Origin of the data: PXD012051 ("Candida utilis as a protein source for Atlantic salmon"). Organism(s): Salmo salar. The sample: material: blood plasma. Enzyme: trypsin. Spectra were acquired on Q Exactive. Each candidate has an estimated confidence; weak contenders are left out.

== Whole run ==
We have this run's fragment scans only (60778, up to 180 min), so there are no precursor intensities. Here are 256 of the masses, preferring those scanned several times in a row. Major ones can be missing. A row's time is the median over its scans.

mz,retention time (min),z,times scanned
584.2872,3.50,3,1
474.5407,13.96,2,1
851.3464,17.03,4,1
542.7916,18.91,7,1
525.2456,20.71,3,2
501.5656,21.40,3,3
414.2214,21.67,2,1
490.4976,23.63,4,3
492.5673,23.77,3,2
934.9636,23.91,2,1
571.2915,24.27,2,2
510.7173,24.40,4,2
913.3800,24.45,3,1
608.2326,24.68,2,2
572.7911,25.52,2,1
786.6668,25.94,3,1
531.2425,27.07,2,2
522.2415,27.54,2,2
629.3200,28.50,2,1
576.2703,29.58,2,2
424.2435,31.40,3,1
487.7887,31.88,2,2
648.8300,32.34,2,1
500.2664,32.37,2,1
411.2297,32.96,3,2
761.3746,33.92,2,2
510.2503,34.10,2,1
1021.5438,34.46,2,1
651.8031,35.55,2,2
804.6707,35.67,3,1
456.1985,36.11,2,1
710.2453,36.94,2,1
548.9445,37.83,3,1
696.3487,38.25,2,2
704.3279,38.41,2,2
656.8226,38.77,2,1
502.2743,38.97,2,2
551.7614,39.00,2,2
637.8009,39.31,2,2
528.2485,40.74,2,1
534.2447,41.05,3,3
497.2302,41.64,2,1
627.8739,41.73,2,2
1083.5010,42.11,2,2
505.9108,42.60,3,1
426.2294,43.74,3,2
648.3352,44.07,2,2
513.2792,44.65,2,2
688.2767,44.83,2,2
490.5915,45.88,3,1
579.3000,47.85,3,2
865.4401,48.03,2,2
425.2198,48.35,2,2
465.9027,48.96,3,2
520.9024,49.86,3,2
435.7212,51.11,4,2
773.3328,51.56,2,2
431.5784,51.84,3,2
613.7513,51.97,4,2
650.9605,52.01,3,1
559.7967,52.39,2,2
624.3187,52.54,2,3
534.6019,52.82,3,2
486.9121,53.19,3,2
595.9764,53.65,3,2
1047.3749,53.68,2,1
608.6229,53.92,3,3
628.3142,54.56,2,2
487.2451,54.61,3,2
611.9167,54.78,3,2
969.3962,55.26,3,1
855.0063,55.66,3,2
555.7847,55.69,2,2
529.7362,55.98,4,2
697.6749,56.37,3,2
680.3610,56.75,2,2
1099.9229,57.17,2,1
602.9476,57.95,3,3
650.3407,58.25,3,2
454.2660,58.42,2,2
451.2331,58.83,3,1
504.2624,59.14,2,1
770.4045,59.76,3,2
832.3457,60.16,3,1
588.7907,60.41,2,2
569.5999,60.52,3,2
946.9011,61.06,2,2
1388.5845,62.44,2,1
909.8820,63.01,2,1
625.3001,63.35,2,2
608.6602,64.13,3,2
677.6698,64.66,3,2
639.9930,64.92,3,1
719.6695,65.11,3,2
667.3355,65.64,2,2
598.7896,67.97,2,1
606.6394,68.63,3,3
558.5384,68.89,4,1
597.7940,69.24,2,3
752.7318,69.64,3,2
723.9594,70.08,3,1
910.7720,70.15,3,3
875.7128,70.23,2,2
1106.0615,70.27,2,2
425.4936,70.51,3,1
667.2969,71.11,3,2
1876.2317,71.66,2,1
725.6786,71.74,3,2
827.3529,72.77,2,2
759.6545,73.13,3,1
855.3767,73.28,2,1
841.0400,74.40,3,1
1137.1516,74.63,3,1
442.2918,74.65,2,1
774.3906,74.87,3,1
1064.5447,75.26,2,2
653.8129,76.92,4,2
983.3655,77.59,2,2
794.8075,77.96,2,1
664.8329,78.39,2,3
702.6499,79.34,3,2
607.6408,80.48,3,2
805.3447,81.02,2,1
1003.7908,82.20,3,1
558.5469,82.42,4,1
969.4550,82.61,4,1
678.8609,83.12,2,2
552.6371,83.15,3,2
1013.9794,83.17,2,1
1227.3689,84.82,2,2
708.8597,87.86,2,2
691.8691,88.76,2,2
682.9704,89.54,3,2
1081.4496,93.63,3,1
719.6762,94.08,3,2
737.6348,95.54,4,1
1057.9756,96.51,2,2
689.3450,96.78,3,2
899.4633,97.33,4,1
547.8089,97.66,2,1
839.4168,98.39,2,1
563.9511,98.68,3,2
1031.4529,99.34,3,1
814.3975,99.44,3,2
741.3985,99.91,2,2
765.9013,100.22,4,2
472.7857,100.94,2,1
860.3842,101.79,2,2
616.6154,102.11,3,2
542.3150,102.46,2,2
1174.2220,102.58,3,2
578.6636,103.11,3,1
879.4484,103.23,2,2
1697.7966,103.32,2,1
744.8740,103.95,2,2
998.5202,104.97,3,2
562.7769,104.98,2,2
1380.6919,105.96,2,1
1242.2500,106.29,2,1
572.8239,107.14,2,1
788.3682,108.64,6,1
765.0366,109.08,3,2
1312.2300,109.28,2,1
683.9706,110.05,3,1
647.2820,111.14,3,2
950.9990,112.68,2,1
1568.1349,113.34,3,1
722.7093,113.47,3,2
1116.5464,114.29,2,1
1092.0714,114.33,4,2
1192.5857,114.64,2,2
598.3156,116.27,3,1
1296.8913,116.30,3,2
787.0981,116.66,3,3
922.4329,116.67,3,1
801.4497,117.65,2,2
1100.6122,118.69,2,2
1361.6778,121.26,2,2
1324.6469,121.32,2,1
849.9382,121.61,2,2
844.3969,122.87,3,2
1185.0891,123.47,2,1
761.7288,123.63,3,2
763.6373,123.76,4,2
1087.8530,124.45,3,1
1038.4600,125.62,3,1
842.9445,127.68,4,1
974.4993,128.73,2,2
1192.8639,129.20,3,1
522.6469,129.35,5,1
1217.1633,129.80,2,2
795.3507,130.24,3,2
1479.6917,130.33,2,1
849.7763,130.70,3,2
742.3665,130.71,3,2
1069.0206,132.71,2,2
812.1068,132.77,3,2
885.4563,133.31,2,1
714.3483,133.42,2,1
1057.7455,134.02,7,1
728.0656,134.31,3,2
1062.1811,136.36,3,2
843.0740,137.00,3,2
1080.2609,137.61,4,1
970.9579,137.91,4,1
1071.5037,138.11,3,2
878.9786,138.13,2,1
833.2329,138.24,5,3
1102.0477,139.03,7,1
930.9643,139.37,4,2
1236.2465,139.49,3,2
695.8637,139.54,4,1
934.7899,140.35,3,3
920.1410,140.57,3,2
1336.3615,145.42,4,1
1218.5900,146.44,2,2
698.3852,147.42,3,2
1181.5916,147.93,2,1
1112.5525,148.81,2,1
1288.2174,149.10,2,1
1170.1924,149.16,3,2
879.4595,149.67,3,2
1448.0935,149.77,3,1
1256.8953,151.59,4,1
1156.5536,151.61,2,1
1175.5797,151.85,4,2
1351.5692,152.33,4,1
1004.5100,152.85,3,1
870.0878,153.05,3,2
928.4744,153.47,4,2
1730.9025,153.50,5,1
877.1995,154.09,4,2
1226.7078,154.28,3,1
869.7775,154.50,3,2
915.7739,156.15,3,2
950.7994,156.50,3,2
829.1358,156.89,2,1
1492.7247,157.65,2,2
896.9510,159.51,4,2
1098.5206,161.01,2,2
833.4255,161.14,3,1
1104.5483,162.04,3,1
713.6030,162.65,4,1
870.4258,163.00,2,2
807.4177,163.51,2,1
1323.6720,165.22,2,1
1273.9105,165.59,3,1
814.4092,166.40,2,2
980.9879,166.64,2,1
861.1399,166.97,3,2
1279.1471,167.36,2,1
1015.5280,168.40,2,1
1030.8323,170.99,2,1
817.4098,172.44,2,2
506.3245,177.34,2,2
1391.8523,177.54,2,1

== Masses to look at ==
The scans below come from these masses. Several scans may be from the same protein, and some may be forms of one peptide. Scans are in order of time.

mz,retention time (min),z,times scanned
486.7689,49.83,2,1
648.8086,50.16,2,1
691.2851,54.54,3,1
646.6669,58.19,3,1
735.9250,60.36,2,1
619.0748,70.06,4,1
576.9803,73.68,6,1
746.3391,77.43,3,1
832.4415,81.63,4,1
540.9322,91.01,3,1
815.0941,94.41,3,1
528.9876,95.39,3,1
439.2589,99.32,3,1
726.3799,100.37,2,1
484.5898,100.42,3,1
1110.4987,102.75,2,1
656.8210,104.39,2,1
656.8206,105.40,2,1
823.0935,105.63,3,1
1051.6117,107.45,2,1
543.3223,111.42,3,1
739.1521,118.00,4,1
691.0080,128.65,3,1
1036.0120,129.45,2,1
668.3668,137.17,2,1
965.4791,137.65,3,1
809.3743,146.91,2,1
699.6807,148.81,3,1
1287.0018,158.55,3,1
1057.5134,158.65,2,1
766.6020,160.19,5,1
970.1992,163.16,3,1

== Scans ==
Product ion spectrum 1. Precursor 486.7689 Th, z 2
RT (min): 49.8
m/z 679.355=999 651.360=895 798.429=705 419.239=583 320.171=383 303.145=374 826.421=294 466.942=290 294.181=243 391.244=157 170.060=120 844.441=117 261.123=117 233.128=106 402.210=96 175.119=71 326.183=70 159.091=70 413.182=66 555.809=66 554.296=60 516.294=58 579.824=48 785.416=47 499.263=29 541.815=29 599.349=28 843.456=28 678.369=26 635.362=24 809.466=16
Peptide call: YRVPYFK
P(correct): 99%
Assignments: 233.128 -> int. PY-CO; 261.123 -> int. PY; 294.181 -> y2; 303.145 -> b2-NH3; 320.171 -> b2; 391.244 -> a3; 402.210 -> b3-NH3; 419.239 -> b3; 499.263 -> b4-NH3; 516.294 -> b4; 554.296 -> y4; 651.360 -> a5; 679.355 -> b5; 798.429 -> a6; 809.466 -> y6; 826.421 -> b6

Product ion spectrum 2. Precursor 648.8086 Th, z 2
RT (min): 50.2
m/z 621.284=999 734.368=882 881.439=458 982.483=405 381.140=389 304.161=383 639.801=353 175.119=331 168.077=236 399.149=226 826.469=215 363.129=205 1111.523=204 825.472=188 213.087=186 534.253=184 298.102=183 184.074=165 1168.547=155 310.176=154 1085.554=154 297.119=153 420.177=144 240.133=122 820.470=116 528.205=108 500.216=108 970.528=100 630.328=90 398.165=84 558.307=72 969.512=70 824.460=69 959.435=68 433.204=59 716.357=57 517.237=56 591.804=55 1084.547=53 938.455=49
Peptide call: QGETFLSTEER
P(correct): 99%
Assignments: 168.077 -> b2-H2O; 175.119 -> y1; 297.119 -> b3-H2O; 298.102 -> b3-NH3; 304.161 -> y2; 398.165 -> b4-H2O; 399.149 -> b4-NH3; 433.204 -> y3; 534.253 -> y4; 621.284 -> y5; 639.801 -> parent-H2O^2+; 716.357 -> y6-H2O; 734.368 -> y6; 881.439 -> y7; 982.483 -> y8; 1111.523 -> y9; 1168.547 -> y10

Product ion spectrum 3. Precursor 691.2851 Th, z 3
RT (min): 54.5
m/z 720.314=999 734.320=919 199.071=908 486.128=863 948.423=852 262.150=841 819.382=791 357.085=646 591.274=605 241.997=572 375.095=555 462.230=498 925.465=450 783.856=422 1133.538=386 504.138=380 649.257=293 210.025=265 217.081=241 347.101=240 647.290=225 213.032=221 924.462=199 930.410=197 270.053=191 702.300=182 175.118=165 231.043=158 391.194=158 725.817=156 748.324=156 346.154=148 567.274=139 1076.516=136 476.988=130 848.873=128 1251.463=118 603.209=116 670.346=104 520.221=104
Peptide call: C[+57.0215]LGSEGSSC[+57.0215]GQEVEEAESR at M+1
P(correct): 90%
Assignments: 175.118 -> y1; 262.150 -> y2; 391.194 -> y3; 462.230 -> y4; 591.274 -> y5; 702.300 -> y6-H2O; 720.314 -> y6; 819.382 -> y7; 930.410 -> y8-H2O; 948.423 -> y8

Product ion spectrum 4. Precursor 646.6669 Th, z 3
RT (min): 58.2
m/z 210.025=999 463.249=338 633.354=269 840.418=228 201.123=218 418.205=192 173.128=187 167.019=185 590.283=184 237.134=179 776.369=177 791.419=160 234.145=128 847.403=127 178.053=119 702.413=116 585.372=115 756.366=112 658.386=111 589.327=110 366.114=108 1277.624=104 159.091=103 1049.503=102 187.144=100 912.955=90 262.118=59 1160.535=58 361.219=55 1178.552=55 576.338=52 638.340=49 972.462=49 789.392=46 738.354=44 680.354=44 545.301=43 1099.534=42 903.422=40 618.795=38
Peptide call: LSFNAKVEEEGTGITQSK
P(correct): 99%
Assignments: 173.128 -> a2; 201.123 -> b2; 234.145 -> y2; 463.249 -> y4; 576.338 -> y5; 633.354 -> y6; 791.419 -> y8; 912.955 -> y17^2+; 1049.503 -> y10; 1160.535 -> y11-H2O; 1178.552 -> y11; 1277.624 -> y12

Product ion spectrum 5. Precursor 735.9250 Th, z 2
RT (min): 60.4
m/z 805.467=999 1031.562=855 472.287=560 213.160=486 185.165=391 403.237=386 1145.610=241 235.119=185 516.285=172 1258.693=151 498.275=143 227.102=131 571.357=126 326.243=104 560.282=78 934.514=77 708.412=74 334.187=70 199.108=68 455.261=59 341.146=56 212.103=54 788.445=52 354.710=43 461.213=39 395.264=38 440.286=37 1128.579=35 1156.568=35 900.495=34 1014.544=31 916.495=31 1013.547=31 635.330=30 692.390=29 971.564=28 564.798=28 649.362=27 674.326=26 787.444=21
Peptide call: VILNPEPHVPLSR
P(correct): 99%
Assignments: 185.165 -> a2; 199.108 -> int. PE-CO; 212.103 -> int. NP; 213.160 -> b2; 227.102 -> int. PE; 235.119 -> int. PH; 326.243 -> b3; 334.187 -> int. PHV; 341.146 -> int. NPE; 354.710 -> y6^2+; 403.237 -> y7^2+; 440.286 -> b4; 455.261 -> y4-NH3; 461.213 -> int. PEPH; 472.287 -> y4; 516.285 -> y9^2+; 560.282 -> int. PEPHV; 564.798 -> y10-NH3^2+; 571.357 -> y5; 708.412 -> y6; 788.445 -> y7-NH3; 805.467 -> y7; 900.495 -> b8; 916.495 -> y8-H2O; 934.514 -> y8; 1013.547 -> y9-H2O; 1014.544 -> y9-NH3; 1031.562 -> y9; 1128.579 -> y10-NH3; 1145.610 -> y10; 1258.693 -> y11

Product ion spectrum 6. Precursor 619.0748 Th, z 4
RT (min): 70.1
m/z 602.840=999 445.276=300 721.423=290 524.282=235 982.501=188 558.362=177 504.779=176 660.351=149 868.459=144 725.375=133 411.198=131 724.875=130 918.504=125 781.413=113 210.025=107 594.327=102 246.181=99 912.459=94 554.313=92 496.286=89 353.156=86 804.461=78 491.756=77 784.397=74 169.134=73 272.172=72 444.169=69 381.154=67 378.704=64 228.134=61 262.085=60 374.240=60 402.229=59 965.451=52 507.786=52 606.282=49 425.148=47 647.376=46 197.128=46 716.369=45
Peptide call: ATTHIPYQLEDPVAC[+57.0215]LHVRPR
P(correct): 99%
Assignments: 169.134 -> int. PV-CO; 197.128 -> int. PV; 272.172 -> y2; 402.229 -> y10^3+; 411.198 -> b4; 496.286 -> a5; 504.779 -> y8^2+; 524.282 -> b5; 554.313 -> y9^2+; 594.327 -> y10-NH3^2+; 602.840 -> y10^2+; 647.376 -> y5-NH3; 660.351 -> y11^2+; 724.875 -> y12^2+; 725.375 -> y12^2+ isotope; 781.413 -> y13^2+; 784.397 -> b7; 912.459 -> b8
Probably mixed in: AALNM[+15.9949]YIAQVK, charge 2, m/z 619.33; its peaks: 246.181 -> y2; 374.240 -> y3; 445.276 -> y4; 558.362 -> y5; 721.423 -> y6; 868.459 -> y7; 982.501 -> y8

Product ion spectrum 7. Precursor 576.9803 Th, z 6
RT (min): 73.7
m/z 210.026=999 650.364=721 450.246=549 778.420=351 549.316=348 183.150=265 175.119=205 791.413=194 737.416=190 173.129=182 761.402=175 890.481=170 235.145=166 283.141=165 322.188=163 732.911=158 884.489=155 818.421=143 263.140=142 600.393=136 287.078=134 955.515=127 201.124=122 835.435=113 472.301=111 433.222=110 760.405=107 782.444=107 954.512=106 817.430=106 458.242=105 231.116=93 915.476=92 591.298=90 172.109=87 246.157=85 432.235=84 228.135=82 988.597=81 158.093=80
Peptide call: KVMIKPYKPMTFVQTDKPIYNPGQTVQFR at M+2
P(correct): 90%
Assignments: 158.093 -> y1-NH3; 173.129 -> int. TV-CO; 175.119 -> y1; 201.124 -> int. TV; 228.135 -> int. VQ; 231.116 -> int. VM; 283.141 -> int. PGQ; 322.188 -> y2; 432.235 -> y3-H2O; 433.222 -> y3-NH3; 450.246 -> y3; 458.242 -> y8-NH3^2+; 472.301 -> b4; 549.316 -> y4; 600.393 -> b5; 650.364 -> y5; 732.911 -> b12^2+; 760.405 -> y6-H2O; 761.402 -> y6-NH3; 778.420 -> y6; 782.444 -> b13^2+; 817.430 -> y7-H2O; 818.421 -> y7-NH3; 915.476 -> y8-NH3; 954.512 -> b16^2+; 988.597 -> b8

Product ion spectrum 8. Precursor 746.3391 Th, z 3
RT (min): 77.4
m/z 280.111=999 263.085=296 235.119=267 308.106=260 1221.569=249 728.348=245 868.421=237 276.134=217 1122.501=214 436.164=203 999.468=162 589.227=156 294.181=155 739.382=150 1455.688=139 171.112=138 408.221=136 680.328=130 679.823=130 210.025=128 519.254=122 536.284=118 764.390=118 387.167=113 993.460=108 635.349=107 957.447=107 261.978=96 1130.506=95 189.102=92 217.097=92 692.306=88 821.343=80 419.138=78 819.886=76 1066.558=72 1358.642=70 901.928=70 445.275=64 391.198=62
Peptide call: C[+57.0215]FQFQAPHVENDEVQNFK
P(correct): 99%
Assignments: 235.119 -> int. PH; 276.134 -> int. FQ; 280.111 -> a2; 294.181 -> y2; 308.106 -> b2; 391.198 -> y3-NH3; 408.221 -> y3; 419.138 -> b3-NH3; 436.164 -> b3; 519.254 -> y4-NH3; 536.284 -> y4; 635.349 -> y5; 679.823 -> y11^2+; 680.328 -> y11^2+ isotope; 728.348 -> y12^2+; 764.390 -> y6; 993.460 -> y8; 1122.501 -> y9; 1221.569 -> y10; 1358.642 -> y11; 1455.688 -> y12

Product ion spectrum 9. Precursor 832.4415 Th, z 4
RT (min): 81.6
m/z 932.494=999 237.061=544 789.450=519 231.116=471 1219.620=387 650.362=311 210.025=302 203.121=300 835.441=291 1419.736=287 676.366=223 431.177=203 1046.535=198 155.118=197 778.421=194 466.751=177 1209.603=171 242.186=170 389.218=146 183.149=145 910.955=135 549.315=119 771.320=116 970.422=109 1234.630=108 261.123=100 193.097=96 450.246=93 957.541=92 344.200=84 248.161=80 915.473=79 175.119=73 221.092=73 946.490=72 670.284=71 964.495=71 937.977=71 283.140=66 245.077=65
Peptide call: VMIKPYKPMTFVQTDKPIYNPGQTVQFR
P(correct): 99%
Assignments: 175.119 -> y1; 203.121 -> a2; 231.116 -> b2; 242.186 -> int. IK; 261.123 -> int. PY; 283.140 -> int. PGQ; 344.200 -> b3; 389.218 -> int. KPY; 450.246 -> y3; 466.751 -> y8^2+; 549.315 -> y4; 650.362 -> y5; 778.421 -> y6; 835.441 -> y7; 915.473 -> y8-NH3; 932.494 -> y8; 937.977 -> y16-NH3^2+; 946.490 -> y16^2+; 1046.535 -> y9; 1209.603 -> y10; 1419.736 -> y12

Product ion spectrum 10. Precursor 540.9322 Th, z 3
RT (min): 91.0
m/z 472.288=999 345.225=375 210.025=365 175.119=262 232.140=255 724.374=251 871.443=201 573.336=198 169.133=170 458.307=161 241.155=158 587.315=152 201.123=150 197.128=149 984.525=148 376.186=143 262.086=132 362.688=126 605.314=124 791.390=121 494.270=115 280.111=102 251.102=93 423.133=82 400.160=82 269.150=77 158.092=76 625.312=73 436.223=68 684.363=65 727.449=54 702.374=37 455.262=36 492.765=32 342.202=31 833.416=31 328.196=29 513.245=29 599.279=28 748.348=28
Peptide call: TC[+57.0215]FDILFHDPTVR
P(correct): 99%
Assignments: 158.092 -> y1-NH3; 175.119 -> y1; 201.123 -> int. TV; 262.086 -> b2; 342.202 -> int. DIL; 362.688 -> y6^2+; 376.186 -> int. FDI; 400.160 -> int. FHD; 423.133 -> int. C[+57.0215]FD; 436.223 -> y7^2+; 455.262 -> y4-NH3; 472.288 -> y4; 492.765 -> y8^2+; 513.245 -> int. LFHD; 587.315 -> y5; 724.374 -> y6; 871.443 -> y7; 984.525 -> y8

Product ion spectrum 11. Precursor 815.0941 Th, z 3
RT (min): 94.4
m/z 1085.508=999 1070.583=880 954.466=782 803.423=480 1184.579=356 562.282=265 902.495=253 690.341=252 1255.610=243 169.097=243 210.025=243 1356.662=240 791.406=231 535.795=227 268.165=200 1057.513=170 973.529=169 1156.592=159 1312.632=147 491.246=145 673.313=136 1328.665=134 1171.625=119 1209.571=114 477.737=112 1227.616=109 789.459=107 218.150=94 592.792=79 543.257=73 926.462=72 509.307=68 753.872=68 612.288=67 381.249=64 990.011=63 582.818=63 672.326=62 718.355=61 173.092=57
Peptide call: QETPRPVYMVATPAVIQAGSEAK
P(correct): 90%
Assignments: 169.097 -> int. PA; 173.092 -> int. AT; 218.150 -> y2; 268.165 -> int. PAV; 381.249 -> int. PAVI; 477.737 -> b8-NH3^2+; 491.246 -> y5; 509.307 -> int. PAVIQ; 535.795 -> y11^2+; 543.257 -> b9-NH3^2+; 562.282 -> y6; 592.792 -> b10-NH3^2+; 672.326 -> y7-H2O; 673.313 -> y7-NH3; 690.341 -> y7; 791.406 -> b7-NH3; 803.423 -> y8; 902.495 -> y9; 954.466 -> b8-NH3; 973.529 -> y10; 1070.583 -> y11; 1085.508 -> b9-NH3; 1171.625 -> y12; 1184.579 -> b10-NH3; 1255.610 -> b11-NH3; 1356.662 -> b12-NH3

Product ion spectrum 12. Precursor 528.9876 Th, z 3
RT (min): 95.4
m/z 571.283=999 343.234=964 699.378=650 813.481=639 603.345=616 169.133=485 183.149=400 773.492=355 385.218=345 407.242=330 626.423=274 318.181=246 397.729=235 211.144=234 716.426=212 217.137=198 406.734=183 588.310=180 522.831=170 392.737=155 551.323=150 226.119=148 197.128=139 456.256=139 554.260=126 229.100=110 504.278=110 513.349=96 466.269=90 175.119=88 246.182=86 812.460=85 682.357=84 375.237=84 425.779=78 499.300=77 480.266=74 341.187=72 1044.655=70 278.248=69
Peptide call: RLDADKIFGLLPVK
P(correct): 99%
Assignments: 169.133 -> int. PV-CO; 183.149 -> int. LP-CO; 197.128 -> int. PV; 211.144 -> int. LP; 246.182 -> y2; 318.181 -> int. IFG; 341.187 -> b6-H2O^2+; 343.234 -> y3; 385.218 -> b3; 397.729 -> b7-H2O^2+; 406.734 -> b7^2+; 456.256 -> b4; 480.266 -> b8^2+; 504.278 -> int. DKIF; 554.260 -> b5-NH3; 571.283 -> b5; 626.423 -> y6; 682.357 -> b6-NH3; 699.378 -> b6; 773.492 -> y7; 812.460 -> b7

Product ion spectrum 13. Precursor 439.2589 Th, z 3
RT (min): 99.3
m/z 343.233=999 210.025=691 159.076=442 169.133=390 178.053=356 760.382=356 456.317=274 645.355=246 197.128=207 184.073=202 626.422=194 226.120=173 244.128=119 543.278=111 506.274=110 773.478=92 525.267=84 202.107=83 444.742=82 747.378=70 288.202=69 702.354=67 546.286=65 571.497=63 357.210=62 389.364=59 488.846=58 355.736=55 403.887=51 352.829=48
Relative to scan 12, the neutral mass is about 269.19 Da lighter. The peaks in common include that scan's y3, y6 and y7. Shifted by that mass: that scan's b7 to 543.278 (b5 here).
Peptide call: DADKIFGLLPVK
P(correct): 90%
Assignments: 159.076 -> a2; 343.233 -> y3; 357.210 -> int. DKI; 456.317 -> y4; 525.267 -> b5-H2O; 543.278 -> b5; 626.422 -> y6; 747.378 -> b7; 773.478 -> y7

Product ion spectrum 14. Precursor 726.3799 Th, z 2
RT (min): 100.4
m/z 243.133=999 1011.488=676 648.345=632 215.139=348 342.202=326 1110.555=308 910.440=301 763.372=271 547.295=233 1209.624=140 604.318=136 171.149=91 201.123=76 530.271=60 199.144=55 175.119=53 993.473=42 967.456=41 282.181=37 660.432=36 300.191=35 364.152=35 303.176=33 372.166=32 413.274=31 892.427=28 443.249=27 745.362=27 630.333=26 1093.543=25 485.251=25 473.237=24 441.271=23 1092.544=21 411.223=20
Peptide call: LEVVTFDTPFAGR
P(correct): 99%
Assignments: 171.149 -> int. VV-CO; 175.119 -> y1; 199.144 -> int. VV; 201.123 -> int. VT; 215.139 -> a2; 243.133 -> b2; 282.181 -> int. VVT-H2O; 300.191 -> int. VVT; 303.176 -> y3; 342.202 -> b3; 364.152 -> int. TFD; 413.274 -> a4; 441.271 -> b4; 530.271 -> y5-NH3; 547.295 -> y5; 630.333 -> y6-H2O; 648.345 -> y6; 745.362 -> y7-H2O; 763.372 -> y7; 892.427 -> y8-H2O; 910.440 -> y8; 993.473 -> y9-H2O; 1011.488 -> y9; 1092.544 -> y10-H2O; 1093.543 -> y10-H2O isotope; 1110.555 -> y10; 1209.624 -> y11

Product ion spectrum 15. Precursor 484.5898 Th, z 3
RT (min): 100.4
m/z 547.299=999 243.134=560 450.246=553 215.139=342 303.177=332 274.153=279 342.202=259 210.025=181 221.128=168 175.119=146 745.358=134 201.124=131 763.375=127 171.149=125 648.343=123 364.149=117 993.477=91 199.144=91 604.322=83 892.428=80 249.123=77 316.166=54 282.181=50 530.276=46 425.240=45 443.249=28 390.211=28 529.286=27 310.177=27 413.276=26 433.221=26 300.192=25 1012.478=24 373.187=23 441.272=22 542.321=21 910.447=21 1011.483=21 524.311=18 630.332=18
The same neutral mass as scan 14, at another charge and at about the same time. The peaks in common include that scan's b4, y1, y3, y5, y6, y7, y8 and y9.
Peptide call: LEVVTFDTPFAGR
P(correct): 99%
Assignments: 171.149 -> int. VV-CO; 175.119 -> y1; 199.144 -> int. VV; 201.124 -> int. VT; 215.139 -> a2; 221.128 -> int. TF-CO; 243.134 -> b2; 249.123 -> int. TF; 274.153 -> y5^2+; 282.181 -> int. VVT-H2O; 300.192 -> int. VVT; 303.177 -> y3; 316.166 -> y6-NH3^2+; 342.202 -> b3; 364.149 -> int. TFD; 373.187 -> y7-H2O^2+; 413.276 -> a4; 433.221 -> y4-NH3; 441.272 -> b4; 450.246 -> y4; 524.311 -> b5-H2O; 530.276 -> y5-NH3; 542.321 -> b5; 547.299 -> y5; 630.332 -> y6-H2O; 648.343 -> y6; 745.358 -> y7-H2O; 763.375 -> y7; 892.428 -> y8-H2O; 910.447 -> y8; 993.477 -> y9-H2O; 1011.483 -> y9; 1012.478 -> y9 isotope

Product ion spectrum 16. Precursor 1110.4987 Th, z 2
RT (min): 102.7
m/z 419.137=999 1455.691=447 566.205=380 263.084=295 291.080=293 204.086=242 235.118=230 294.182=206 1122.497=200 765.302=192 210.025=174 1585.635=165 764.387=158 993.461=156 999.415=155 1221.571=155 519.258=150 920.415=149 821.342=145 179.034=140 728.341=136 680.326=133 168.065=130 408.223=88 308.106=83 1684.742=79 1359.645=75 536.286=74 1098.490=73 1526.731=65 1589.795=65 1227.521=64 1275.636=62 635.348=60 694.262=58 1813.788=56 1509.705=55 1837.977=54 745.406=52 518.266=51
Compared with scan 8, this peptide measures about 17.01 Da lighter. Shared peaks include that scan's y4, y5, y6, y8, y9, y10, y12 and y12^2+.
Peptide call: C[+39.9949]FQFQAPHVENDEVQNFK
P(correct): 75%
Competing matches: none of these - 25%
Assignments: 235.118 -> int. PH; 263.084 -> a2; 291.080 -> b2; 294.182 -> y2; 408.223 -> y3; 419.137 -> b3; 519.258 -> y4-NH3; 536.286 -> y4; 566.205 -> b4; 635.348 -> y5; 694.262 -> b5; 728.341 -> y12^2+; 764.387 -> y6; 765.302 -> b6; 993.461 -> y8; 999.415 -> b8; 1098.490 -> b9; 1122.497 -> y9; 1221.571 -> y10; 1227.521 -> b10; 1455.691 -> y12; 1509.705 -> y13-NH3; 1526.731 -> y13; 1585.635 -> b13

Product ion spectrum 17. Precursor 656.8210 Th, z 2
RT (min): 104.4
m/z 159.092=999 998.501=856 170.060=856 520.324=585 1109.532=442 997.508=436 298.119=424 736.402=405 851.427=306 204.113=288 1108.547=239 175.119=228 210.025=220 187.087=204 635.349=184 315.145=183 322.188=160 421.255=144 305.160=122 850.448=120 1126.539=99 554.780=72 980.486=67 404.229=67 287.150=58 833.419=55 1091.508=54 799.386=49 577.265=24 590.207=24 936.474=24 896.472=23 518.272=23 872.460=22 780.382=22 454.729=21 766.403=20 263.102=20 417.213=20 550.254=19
Peptide call: WQFN[+0.9840]TDVVFR
P(correct): 99%
Assignments: 159.092 -> immonium W; 175.119 -> y1; 263.102 -> int. FN[+0.9840]; 287.150 -> a2; 298.119 -> b2-NH3; 305.160 -> y2-NH3; 315.145 -> b2; 322.188 -> y2; 404.229 -> y3-NH3; 417.213 -> y7-H2O^2+; 421.255 -> y3; 520.324 -> y4; 554.780 -> y9-H2O^2+; 635.349 -> y5; 736.402 -> y6; 833.419 -> y7-H2O; 851.427 -> y7; 980.486 -> y8-H2O; 998.501 -> y8; 1108.547 -> y9-H2O; 1109.532 -> y9-NH3; 1126.539 -> y9

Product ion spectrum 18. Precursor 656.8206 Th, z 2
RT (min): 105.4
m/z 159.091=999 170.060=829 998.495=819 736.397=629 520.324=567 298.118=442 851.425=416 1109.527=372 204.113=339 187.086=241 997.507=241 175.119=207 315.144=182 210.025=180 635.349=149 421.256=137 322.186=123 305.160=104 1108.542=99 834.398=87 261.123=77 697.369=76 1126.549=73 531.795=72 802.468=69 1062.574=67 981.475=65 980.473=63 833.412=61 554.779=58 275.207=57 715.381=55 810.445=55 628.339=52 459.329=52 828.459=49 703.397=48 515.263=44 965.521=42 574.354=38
Same precursor as scan 17. The peaks in common include scan 17's y2, y3, y4, y5, y6, y7, y8 and y9.
Peptide call: WQFN[+0.9840]TDVVFR
P(correct): 99%
Assignments: 159.091 -> immonium W; 175.119 -> y1; 298.118 -> b2-NH3; 305.160 -> y2-NH3; 315.144 -> b2; 322.186 -> y2; 421.256 -> y3; 520.324 -> y4; 554.779 -> y9-H2O^2+; 635.349 -> y5; 736.397 -> y6; 833.412 -> y7-H2O; 834.398 -> y7-NH3; 851.425 -> y7; 980.473 -> y8-H2O; 981.475 -> y8-NH3; 998.495 -> y8; 1108.542 -> y9-H2O; 1109.527 -> y9-NH3; 1126.549 -> y9

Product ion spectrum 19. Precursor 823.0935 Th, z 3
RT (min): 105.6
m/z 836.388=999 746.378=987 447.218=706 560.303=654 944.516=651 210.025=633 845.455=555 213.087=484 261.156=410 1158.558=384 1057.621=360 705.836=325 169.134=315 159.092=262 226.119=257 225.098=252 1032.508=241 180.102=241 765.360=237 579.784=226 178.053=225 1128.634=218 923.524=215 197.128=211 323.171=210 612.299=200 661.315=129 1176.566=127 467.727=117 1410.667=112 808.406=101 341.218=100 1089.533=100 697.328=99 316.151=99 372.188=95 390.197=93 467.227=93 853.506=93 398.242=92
Peptide call: SHPLNSEAPVGSYAIVVWIGENK
P(correct): 99%
Assignments: 159.092 -> immonium W; 169.134 -> int. PV-CO; 197.128 -> int. PV; 225.098 -> b2; 261.156 -> y2; 372.188 -> y3-H2O; 390.197 -> y3; 447.218 -> y4; 467.227 -> b9^2+; 560.303 -> y5; 579.784 -> b12-H2O^2+; 612.299 -> int. PLNSEA; 661.315 -> b13-H2O^2+; 697.328 -> b14-NH3^2+; 705.836 -> b14^2+; 746.378 -> y6; 765.360 -> b7; 836.388 -> b8; 845.455 -> y7; 944.516 -> y8; 1032.508 -> b10; 1057.621 -> y9; 1089.533 -> b11; 1128.634 -> y10; 1158.558 -> b12-H2O; 1176.566 -> b12; 1410.667 -> b14

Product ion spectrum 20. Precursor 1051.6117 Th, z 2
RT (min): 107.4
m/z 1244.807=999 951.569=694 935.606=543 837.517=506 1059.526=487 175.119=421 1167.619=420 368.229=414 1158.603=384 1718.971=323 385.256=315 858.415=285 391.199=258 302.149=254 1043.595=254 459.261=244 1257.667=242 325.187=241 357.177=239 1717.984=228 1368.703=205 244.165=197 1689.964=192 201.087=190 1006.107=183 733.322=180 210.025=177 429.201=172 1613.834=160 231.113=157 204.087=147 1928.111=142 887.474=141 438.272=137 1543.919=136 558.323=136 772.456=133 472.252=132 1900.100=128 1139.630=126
Peptide call: AEVELC[+57.0215]RPLVPNIIIPIR
P(correct): 90%
Assignments: 175.119 -> y1; 201.087 -> b2; 325.187 -> int. PNI; 368.229 -> y3-NH3; 385.256 -> y3; 429.201 -> b4; 438.272 -> int. PNII; 772.456 -> y13-NH3^2+; 837.517 -> y14^2+; 858.415 -> b7; 935.606 -> y8; 951.569 -> y16^2+; 1139.630 -> a10; 1167.619 -> b10; 1244.807 -> y11; 1543.919 -> y13-NH3; 1689.964 -> a15; 1717.984 -> b15; 1900.100 -> a17; 1928.111 -> b17
Probably mixed in: FTAAVDIQVVGDDLTVTNPK, charge 2, m/z 1052.05; its peaks: 244.165 -> y2; 391.199 -> b4; 558.323 -> y5; 1059.526 -> y10; 1158.603 -> y11; 1257.667 -> y12; 1613.834 -> y15

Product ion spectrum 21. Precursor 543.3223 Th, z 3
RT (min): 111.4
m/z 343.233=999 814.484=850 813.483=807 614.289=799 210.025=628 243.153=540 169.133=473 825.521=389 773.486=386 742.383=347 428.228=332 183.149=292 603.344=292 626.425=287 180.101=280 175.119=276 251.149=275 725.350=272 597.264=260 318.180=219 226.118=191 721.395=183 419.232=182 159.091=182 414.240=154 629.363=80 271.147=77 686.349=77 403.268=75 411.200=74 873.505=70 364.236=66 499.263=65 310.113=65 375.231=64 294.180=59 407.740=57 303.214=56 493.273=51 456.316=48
Compared with scan 12, this peptide measures about 43.00 Da heavier. The peaks in common include that scan's y3, y6 and y7. Shifted by that mass: that scan's b3 to 428.228, b4 to 499.263, b5 to 614.289, b6 to 742.383.
Peptide call: [+43.0058]-RLDADKIFGLLPVK
P(correct): 75%
Competing matches: none of these - 25%
Assignments: 318.180 -> int. IFG; 343.233 -> y3; 411.200 -> b3-NH3; 419.232 -> b7-H2O^2+; 428.228 -> b3; 456.316 -> y4; 499.263 -> b4; 597.264 -> b5-NH3; 614.289 -> b5; 626.425 -> y6; 725.350 -> b6-NH3; 742.383 -> b6; 773.486 -> y7; 814.484 -> parent^2+

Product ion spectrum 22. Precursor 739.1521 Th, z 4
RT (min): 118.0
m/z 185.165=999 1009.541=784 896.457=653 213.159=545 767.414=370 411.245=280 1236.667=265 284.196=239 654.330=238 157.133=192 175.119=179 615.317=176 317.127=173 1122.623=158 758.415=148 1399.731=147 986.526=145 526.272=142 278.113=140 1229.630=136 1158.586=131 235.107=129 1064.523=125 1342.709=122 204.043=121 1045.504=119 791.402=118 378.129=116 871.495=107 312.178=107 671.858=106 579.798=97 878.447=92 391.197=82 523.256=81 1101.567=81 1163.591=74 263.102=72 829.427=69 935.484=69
Peptide call: VIALDTSFRPVNQLYNIIELQDVHR
P(correct): 99%
Assignments: 175.119 -> y1; 185.165 -> a2; 213.159 -> b2; 235.107 -> int. SF; 278.113 -> int. YN; 284.196 -> b3; 312.178 -> y2; 391.197 -> int. LYN; 411.245 -> y3; 526.272 -> y4; 654.330 -> y5; 767.414 -> y6; 878.447 -> y7-H2O; 896.457 -> y7; 986.526 -> b9-NH3; 1009.541 -> y8; 1122.623 -> y9; 1236.667 -> y10; 1399.731 -> y11

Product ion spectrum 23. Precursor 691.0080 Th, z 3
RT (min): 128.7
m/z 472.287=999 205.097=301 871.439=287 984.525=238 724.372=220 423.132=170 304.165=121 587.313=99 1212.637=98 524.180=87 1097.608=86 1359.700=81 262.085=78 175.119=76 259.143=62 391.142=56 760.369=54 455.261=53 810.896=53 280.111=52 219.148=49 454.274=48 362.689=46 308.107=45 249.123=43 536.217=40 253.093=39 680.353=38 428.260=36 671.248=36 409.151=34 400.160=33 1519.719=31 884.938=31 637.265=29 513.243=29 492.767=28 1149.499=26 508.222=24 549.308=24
Against scan 10, this peptide measures about 450.23 Da heavier. Recurring here: that scan's y1, y4, y5, y6, y6^2+, y7, y8 and y8^2+.
Peptide call: FGVFTC[+57.0215]FDILFHDPTVR
P(correct): 99%
Assignments: 175.119 -> y1; 205.097 -> b2; 249.123 -> int. FT; 253.093 -> int. HD; 262.085 -> int. TC[+57.0215]; 280.111 -> int. C[+57.0215]F-CO; 304.165 -> b3; 308.107 -> int. C[+57.0215]F; 362.689 -> y6^2+; 391.142 -> int. FTC[+57.0215]-H2O; 400.160 -> int. FHD; 409.151 -> int. FTC[+57.0215]; 423.132 -> int. C[+57.0215]FD; 454.274 -> y4-H2O; 455.261 -> y4-NH3; 472.287 -> y4; 492.767 -> y8^2+; 508.222 -> int. VFTC[+57.0215]; 513.243 -> int. LFHD; 524.180 -> int. TC[+57.0215]FD; 536.217 -> int. C[+57.0215]FDI; 549.308 -> y9^2+; 587.313 -> y5; 680.353 -> y11^2+; 724.372 -> y6; 760.369 -> y12^2+; 810.896 -> y13^2+; 871.439 -> y7; 984.525 -> y8; 1097.608 -> y9; 1212.637 -> y10; 1359.700 -> y11

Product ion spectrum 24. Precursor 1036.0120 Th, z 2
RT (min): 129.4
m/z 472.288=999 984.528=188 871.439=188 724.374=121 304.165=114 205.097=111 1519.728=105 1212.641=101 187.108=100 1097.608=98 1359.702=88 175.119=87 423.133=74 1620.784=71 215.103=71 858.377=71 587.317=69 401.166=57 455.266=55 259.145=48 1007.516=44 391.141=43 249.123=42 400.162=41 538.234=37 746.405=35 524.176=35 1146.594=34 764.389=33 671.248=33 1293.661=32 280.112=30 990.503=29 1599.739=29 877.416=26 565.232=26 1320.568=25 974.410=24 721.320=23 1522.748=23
The same neutral mass as scan 23, at another charge. Recurring here: scan 23's y4, y5, y6, y7, y8, y9, y10 and y11.
Peptide call: FGVFTC[+57.0215]FDILFHDPTVR
P(correct): 99%
Assignments: 175.119 -> y1; 205.097 -> b2; 249.123 -> int. FT; 304.165 -> b3; 400.162 -> int. FHD; 423.133 -> int. C[+57.0215]FD; 455.266 -> y4-NH3; 472.288 -> y4; 587.317 -> y5; 724.374 -> y6; 871.439 -> y7; 974.410 -> b8; 984.528 -> y8; 1097.608 -> y9; 1212.641 -> y10; 1359.702 -> y11; 1519.728 -> y12; 1599.739 -> b13; 1620.784 -> y13

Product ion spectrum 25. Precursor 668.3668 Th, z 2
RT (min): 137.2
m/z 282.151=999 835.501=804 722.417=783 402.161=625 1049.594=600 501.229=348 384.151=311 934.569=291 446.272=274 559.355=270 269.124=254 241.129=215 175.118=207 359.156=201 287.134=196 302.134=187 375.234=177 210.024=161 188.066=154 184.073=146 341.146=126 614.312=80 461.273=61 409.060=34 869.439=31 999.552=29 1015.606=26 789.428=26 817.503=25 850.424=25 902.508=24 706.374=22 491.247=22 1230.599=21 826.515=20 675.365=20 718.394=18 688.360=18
Peptide call: [+43.0058]-GSVDVLYLALSR
P(correct): 45%
Competing matches: [+43.0058]-GSVDVIYLALSR - 45%; none of these - 10%
Leucine and isoleucine cannot be told apart here.
Assignments for the first candidate: 175.118 -> y1; 188.066 -> b2; 269.124 -> b3-H2O; 287.134 -> b3; 302.134 -> int. SVD; 375.234 -> y3; 384.151 -> b4-H2O; 402.161 -> b4; 446.272 -> y4; 461.273 -> int. LYLA; 491.247 -> int. DVLY; 501.229 -> b5; 559.355 -> y5; 614.312 -> b6; 722.417 -> y6; 835.501 -> y7; 934.569 -> y8; 1049.594 -> y9

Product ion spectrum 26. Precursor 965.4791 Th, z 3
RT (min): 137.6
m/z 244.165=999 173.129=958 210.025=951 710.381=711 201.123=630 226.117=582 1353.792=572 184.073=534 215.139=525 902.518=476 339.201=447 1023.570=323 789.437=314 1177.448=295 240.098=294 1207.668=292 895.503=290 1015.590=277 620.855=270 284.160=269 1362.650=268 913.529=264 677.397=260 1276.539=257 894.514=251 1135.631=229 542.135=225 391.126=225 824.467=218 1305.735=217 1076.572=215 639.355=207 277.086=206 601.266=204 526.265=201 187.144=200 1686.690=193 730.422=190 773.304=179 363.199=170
Peptide call: M[+15.9949]ENPLTC[+57.0215]GEEVSITIQYAIVGETVPK
P(correct): 90%
Assignments: 244.165 -> y2; 277.086 -> b2; 391.126 -> b3; 601.266 -> b5; 913.529 -> y9; 1177.448 -> b10; 1276.539 -> b11

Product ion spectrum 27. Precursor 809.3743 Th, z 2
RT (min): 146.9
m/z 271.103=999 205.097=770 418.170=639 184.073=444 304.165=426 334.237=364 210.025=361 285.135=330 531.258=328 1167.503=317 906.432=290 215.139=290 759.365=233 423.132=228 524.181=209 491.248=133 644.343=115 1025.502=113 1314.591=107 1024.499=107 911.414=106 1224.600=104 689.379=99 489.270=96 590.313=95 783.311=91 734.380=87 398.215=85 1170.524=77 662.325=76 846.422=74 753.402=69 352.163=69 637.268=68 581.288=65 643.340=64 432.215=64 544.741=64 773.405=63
Against scan 23, the neutral mass is about 453.27 Da lighter. Recurring here: that scan's b2 and b3. Shifted by that mass: that scan's y6 to 271.103 (y2 here), y7 to 418.170 (y3 here), y8 to 531.258 (y4 here), y9 to 644.343 (y5 here), y10 to 759.365 (y6 here).
Peptide call: FGVFTC[+57.0215]FDILFHD
P(correct): 99%
Assignments: 205.097 -> b2; 271.103 -> y2; 285.135 -> int. FH; 304.165 -> b3; 418.170 -> y3; 423.132 -> int. C[+57.0215]FD; 489.270 -> int. FDIL; 524.181 -> int. TC[+57.0215]FD; 531.258 -> y4; 644.343 -> y5; 759.365 -> y6; 906.432 -> y7; 1167.503 -> y9; 1314.591 -> y10

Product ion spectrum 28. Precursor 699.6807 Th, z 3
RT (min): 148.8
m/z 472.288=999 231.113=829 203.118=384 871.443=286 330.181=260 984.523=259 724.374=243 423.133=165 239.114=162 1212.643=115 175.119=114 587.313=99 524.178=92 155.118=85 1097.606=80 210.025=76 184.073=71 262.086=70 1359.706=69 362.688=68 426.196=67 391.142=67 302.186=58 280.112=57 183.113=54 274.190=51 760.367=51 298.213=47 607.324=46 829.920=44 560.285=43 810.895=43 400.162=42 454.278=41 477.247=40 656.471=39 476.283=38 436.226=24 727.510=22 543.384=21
Compared with scan 24, this peptide measures about 26.01 Da heavier. Shared peaks include that scan's y4, y5, y6, y7, y8, y9, y10 and y11. Moved by the same mass: scan 24's b2 to 231.113, b3 to 330.181.
Peptide call: [+26.0157]-FGVFTC[+57.0215]FDILFHDPTVR
P(correct): 90%
Assignments: 175.119 -> y1; 203.118 -> a2; 231.113 -> b2; 262.086 -> int. TC[+57.0215]; 274.190 -> y2; 302.186 -> a3; 330.181 -> b3; 362.688 -> y6^2+; 400.162 -> int. FHD; 423.133 -> int. C[+57.0215]FD; 436.226 -> y7^2+; 454.278 -> y4-H2O; 472.288 -> y4; 477.247 -> b4; 524.178 -> int. TC[+57.0215]FD; 560.285 -> b5-H2O; 587.313 -> y5; 724.374 -> y6; 760.367 -> y12^2+; 810.895 -> y13^2+; 871.443 -> y7; 984.523 -> y8; 1097.606 -> y9; 1212.643 -> y10; 1359.706 -> y11

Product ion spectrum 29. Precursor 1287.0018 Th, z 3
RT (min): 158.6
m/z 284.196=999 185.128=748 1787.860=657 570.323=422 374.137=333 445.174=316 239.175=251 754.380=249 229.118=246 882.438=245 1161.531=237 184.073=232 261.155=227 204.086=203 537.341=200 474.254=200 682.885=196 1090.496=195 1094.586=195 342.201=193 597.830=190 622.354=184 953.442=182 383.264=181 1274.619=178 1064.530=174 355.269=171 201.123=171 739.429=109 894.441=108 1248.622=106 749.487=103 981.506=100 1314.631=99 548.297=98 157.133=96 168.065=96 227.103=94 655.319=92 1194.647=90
Peptide call: LAVVPEM[+15.9949]APVVQVLVYSM[+15.9949]LPSETVIAHSMNFPTEK
P(correct): 90%
Assignments: 157.133 -> a2; 185.128 -> b2; 201.123 -> int. TV; 227.103 -> int. PE; 229.118 -> y4-NH3^2+; 284.196 -> b3; 355.269 -> a4; 374.137 -> int. PEM[+15.9949]; 383.264 -> b4; 445.174 -> int. PEM[+15.9949]A; 474.254 -> y4; 894.441 -> y16^2+; 953.442 -> y8; 1090.496 -> y9; 1161.531 -> y10; 1274.619 -> y11; 1787.860 -> y16

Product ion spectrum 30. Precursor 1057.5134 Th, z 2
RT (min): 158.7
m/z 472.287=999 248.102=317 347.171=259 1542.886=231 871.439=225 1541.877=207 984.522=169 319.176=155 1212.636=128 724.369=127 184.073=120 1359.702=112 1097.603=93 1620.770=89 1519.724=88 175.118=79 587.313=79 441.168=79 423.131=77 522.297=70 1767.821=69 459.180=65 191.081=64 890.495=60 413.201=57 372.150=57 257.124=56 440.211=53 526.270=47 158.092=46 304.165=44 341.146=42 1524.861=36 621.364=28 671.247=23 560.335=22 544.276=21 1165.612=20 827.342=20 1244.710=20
Against scan 24, this peptide measures about 43.00 Da heavier. Shared peaks include scan 24's y6, y7, y8, y9, y10, y11, y12 and y13. Moved by the same mass: that scan's b2 to 248.102, b3 to 347.171.
Peptide call: [+43.0058]-FGVFTC[+57.0215]FDILFHDPTVR
P(correct): 90%
Assignments: 158.092 -> y1-NH3; 175.118 -> y1; 191.081 -> b1; 248.102 -> b2; 304.165 -> int. GVF; 319.176 -> a3; 347.171 -> b3; 413.201 -> int. DPTV; 423.131 -> int. C[+57.0215]FD; 472.287 -> y4; 587.313 -> y5; 724.369 -> y6; 871.439 -> y7; 984.522 -> y8; 1097.603 -> y9; 1212.636 -> y10; 1359.702 -> y11; 1519.724 -> y12; 1620.770 -> y13

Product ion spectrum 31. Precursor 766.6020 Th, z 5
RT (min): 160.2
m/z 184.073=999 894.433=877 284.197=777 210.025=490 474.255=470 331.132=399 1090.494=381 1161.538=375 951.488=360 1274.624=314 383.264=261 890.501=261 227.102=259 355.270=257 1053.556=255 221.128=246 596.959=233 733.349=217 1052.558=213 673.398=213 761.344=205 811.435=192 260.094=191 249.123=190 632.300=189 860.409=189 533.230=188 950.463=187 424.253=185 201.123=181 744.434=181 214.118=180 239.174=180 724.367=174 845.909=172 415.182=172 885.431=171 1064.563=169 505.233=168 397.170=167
Peptide call: LAVVPEMAPVVQVLVYSMLPSETVIAHSMNFPTEK at M+2
P(correct): 85%
Competing matches: LAVVPEMAPVVQ[+0.9840]VLVYSMLPSETVIAHSMNFPTEK at M+1 - 5%
Deamidation and a 13C precursor both add about 1 Da.
Assignments for the first candidate: 284.197 -> b3; 355.270 -> a4; 383.264 -> b4; 415.182 -> int. PSET; 424.253 -> int. PVVQ; 474.255 -> y4; 811.435 -> b8; 845.909 -> y15^2+; 885.431 -> y16-H2O^2+; 894.433 -> y16^2+; 1090.494 -> y9; 1161.538 -> y10; 1274.624 -> y11

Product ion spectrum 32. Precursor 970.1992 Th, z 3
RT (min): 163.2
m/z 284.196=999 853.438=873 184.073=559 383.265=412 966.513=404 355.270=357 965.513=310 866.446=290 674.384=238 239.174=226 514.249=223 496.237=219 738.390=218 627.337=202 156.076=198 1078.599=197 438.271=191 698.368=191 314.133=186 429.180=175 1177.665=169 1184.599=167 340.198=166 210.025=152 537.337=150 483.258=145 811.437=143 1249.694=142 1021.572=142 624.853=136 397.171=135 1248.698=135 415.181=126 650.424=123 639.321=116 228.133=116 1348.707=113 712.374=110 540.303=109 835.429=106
Peptide call: LAVVPEMAP[+15.9949]VVQVLVYSMLPSETVIAH
P(correct): 35%
Competing matches: LAVVPEM[+15.9949]APVVQVLVYSMLPSETVIAH - 35%; LAVVPEMAPVVQVLVYSM[+15.9949]LPSETVIAH - 20%
Localization is not certain.
Assignments for the first candidate: 156.076 -> y1; 284.196 -> b3; 314.133 -> int. PSE; 340.198 -> y3; 355.270 -> a4; 383.265 -> b4; 415.181 -> int. PSET; 429.180 -> int. PEMA; 514.249 -> int. PSETV; 627.337 -> int. PSETVI; 811.437 -> b8; 835.429 -> y8-H2O; 853.438 -> y8; 966.513 -> y9; 1184.599 -> y11

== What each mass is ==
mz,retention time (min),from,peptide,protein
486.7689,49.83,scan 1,YRVPYFK,Alpha-2-macroglobulin (A0A1S3NRT6)
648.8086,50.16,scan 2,QGETFLSTEER,Alpha-2-macroglobulin (A0A1S3NRT6)
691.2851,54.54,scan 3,C[+57.0215]LGSEGSSC[+57.0215]GQEVEEAESR at M+1,Biotinidase (A0A1S3M651)
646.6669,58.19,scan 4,LSFNAKVEEEGTGITQSK,Alpha-2-macroglobulin (A0A1S3NRT6)
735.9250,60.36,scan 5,VILNPEPHVPLSR,Biotinidase (A0A1S3M651)
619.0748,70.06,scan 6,ATTHIPYQLEDPVAC[+57.0215]LHVRPR,Alpha-2-macroglobulin (A0A1S3NRT6)
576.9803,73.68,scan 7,KVMIKPYKPMTFVQTDKPIYNPGQTVQFR at M+2,Alpha-2-macroglobulin (A0A1S3NRT6)
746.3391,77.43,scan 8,C[+57.0215]FQFQAPHVENDEVQNFK,Alpha-2-macroglobulin (A0A1S3NRT6)
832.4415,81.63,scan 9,VMIKPYKPMTFVQTDKPIYNPGQTVQFR,Alpha-2-macroglobulin (A0A1S3NRT6)
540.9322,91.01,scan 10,TC[+57.0215]FDILFHDPTVR,Biotinidase (A0A1S3M651)
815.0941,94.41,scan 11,QETPRPVYMVATPAVIQAGSEAK,Alpha-2-macroglobulin (A0A1S3NRT6)
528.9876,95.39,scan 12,RLDADKIFGLLPVK,Alpha-2-macroglobulin (A0A1S3NRT6)
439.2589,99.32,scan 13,DADKIFGLLPVK,Alpha-2-macroglobulin (A0A1S3NRT6)
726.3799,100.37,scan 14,LEVVTFDTPFAGR,Biotinidase (A0A1S3M651)
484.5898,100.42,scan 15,LEVVTFDTPFAGR,Biotinidase (A0A1S3M651)
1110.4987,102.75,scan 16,C[+39.9949]FQFQAPHVENDEVQNFK (uncertain),"Alpha-2-macroglobulin (A0A1S3NRT6), if the peptide is right"
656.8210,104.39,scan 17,WQFN[+0.9840]TDVVFR,Biotinidase (A0A1S3M651)
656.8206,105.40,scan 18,WQFN[+0.9840]TDVVFR,Biotinidase (A0A1S3M651)
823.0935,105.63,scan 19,SHPLNSEAPVGSYAIVVWIGENK,Alpha-2-macroglobulin (A0A1S3NRT6)
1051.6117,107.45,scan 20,AEVELC[+57.0215]RPLVPNIIIPIR,Alpha-2-macroglobulin (A0A1S3NRT6)
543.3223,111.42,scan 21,[+43.0058]-RLDADKIFGLLPVK (uncertain),"Alpha-2-macroglobulin (A0A1S3NRT6), if the peptide is right"
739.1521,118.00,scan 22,VIALDTSFRPVNQLYNIIELQDVHR,Alpha-2-macroglobulin (A0A1S3NRT6)
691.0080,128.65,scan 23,FGVFTC[+57.0215]FDILFHDPTVR,Biotinidase (A0A1S3M651)
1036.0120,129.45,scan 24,FGVFTC[+57.0215]FDILFHDPTVR,Biotinidase (A0A1S3M651)
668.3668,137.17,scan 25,[+43.0058]-GSVDVLYLALSR (I or L uncertain),Alpha-2-macroglobulin (A0A1S3NRT6)
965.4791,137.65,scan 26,M[+15.9949]ENPLTC[+57.0215]GEEVSITIQYAIVGETVPK,Alpha-2-macroglobulin (A0A1S3NRT6)
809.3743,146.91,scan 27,FGVFTC[+57.0215]FDILFHD,Biotinidase (A0A1S3M651)
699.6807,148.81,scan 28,[+26.0157]-FGVFTC[+57.0215]FDILFHDPTVR,Biotinidase (A0A1S3M651)
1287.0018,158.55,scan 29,LAVVPEM[+15.9949]APVVQVLVYSM[+15.9949]LPSETVIAHSMNFPTEK,Alpha-2-macroglobulin (A0A1S3NRT6)
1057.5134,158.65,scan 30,[+43.0058]-FGVFTC[+57.0215]FDILFHDPTVR,Biotinidase (A0A1S3M651)
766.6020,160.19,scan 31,LAVVPEMAPVVQVLVYSMLPSETVIAHSMNFPTEK at M+2,Alpha-2-macroglobulin (A0A1S3NRT6)
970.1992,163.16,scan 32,LAVVPEMAP[+15.9949]VVQVLVYSMLPSETVIAH (site uncertain),Alpha-2-macroglobulin (A0A1S3NRT6)

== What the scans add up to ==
- Scans 1, 2, 4, 6, 7, 8, 9, 11, 12, 13, 19, 20, 22, 25, 26, 29, 31 and 32: 17 peptides of Alpha-2-macroglobulin (LOC106580921, A0A1S3NRT6). These scans cover residues 24-46, 85-102, 106-170, 189-211, 261-278, 329-346, 446-452, 479-516, 544-578 and 628-662 of its 1461 residues. Scans 16 and 21 may belong here too.
- Scans 3, 5, 10, 14, 15, 17, 18, 23, 24, 27, 28 and 30: 7 peptides of Biotinidase (LOC106570600, A0A1S3M651). These scans cover residues 46-58, 172-181, 207-236 and 531-549 of its 612 residues.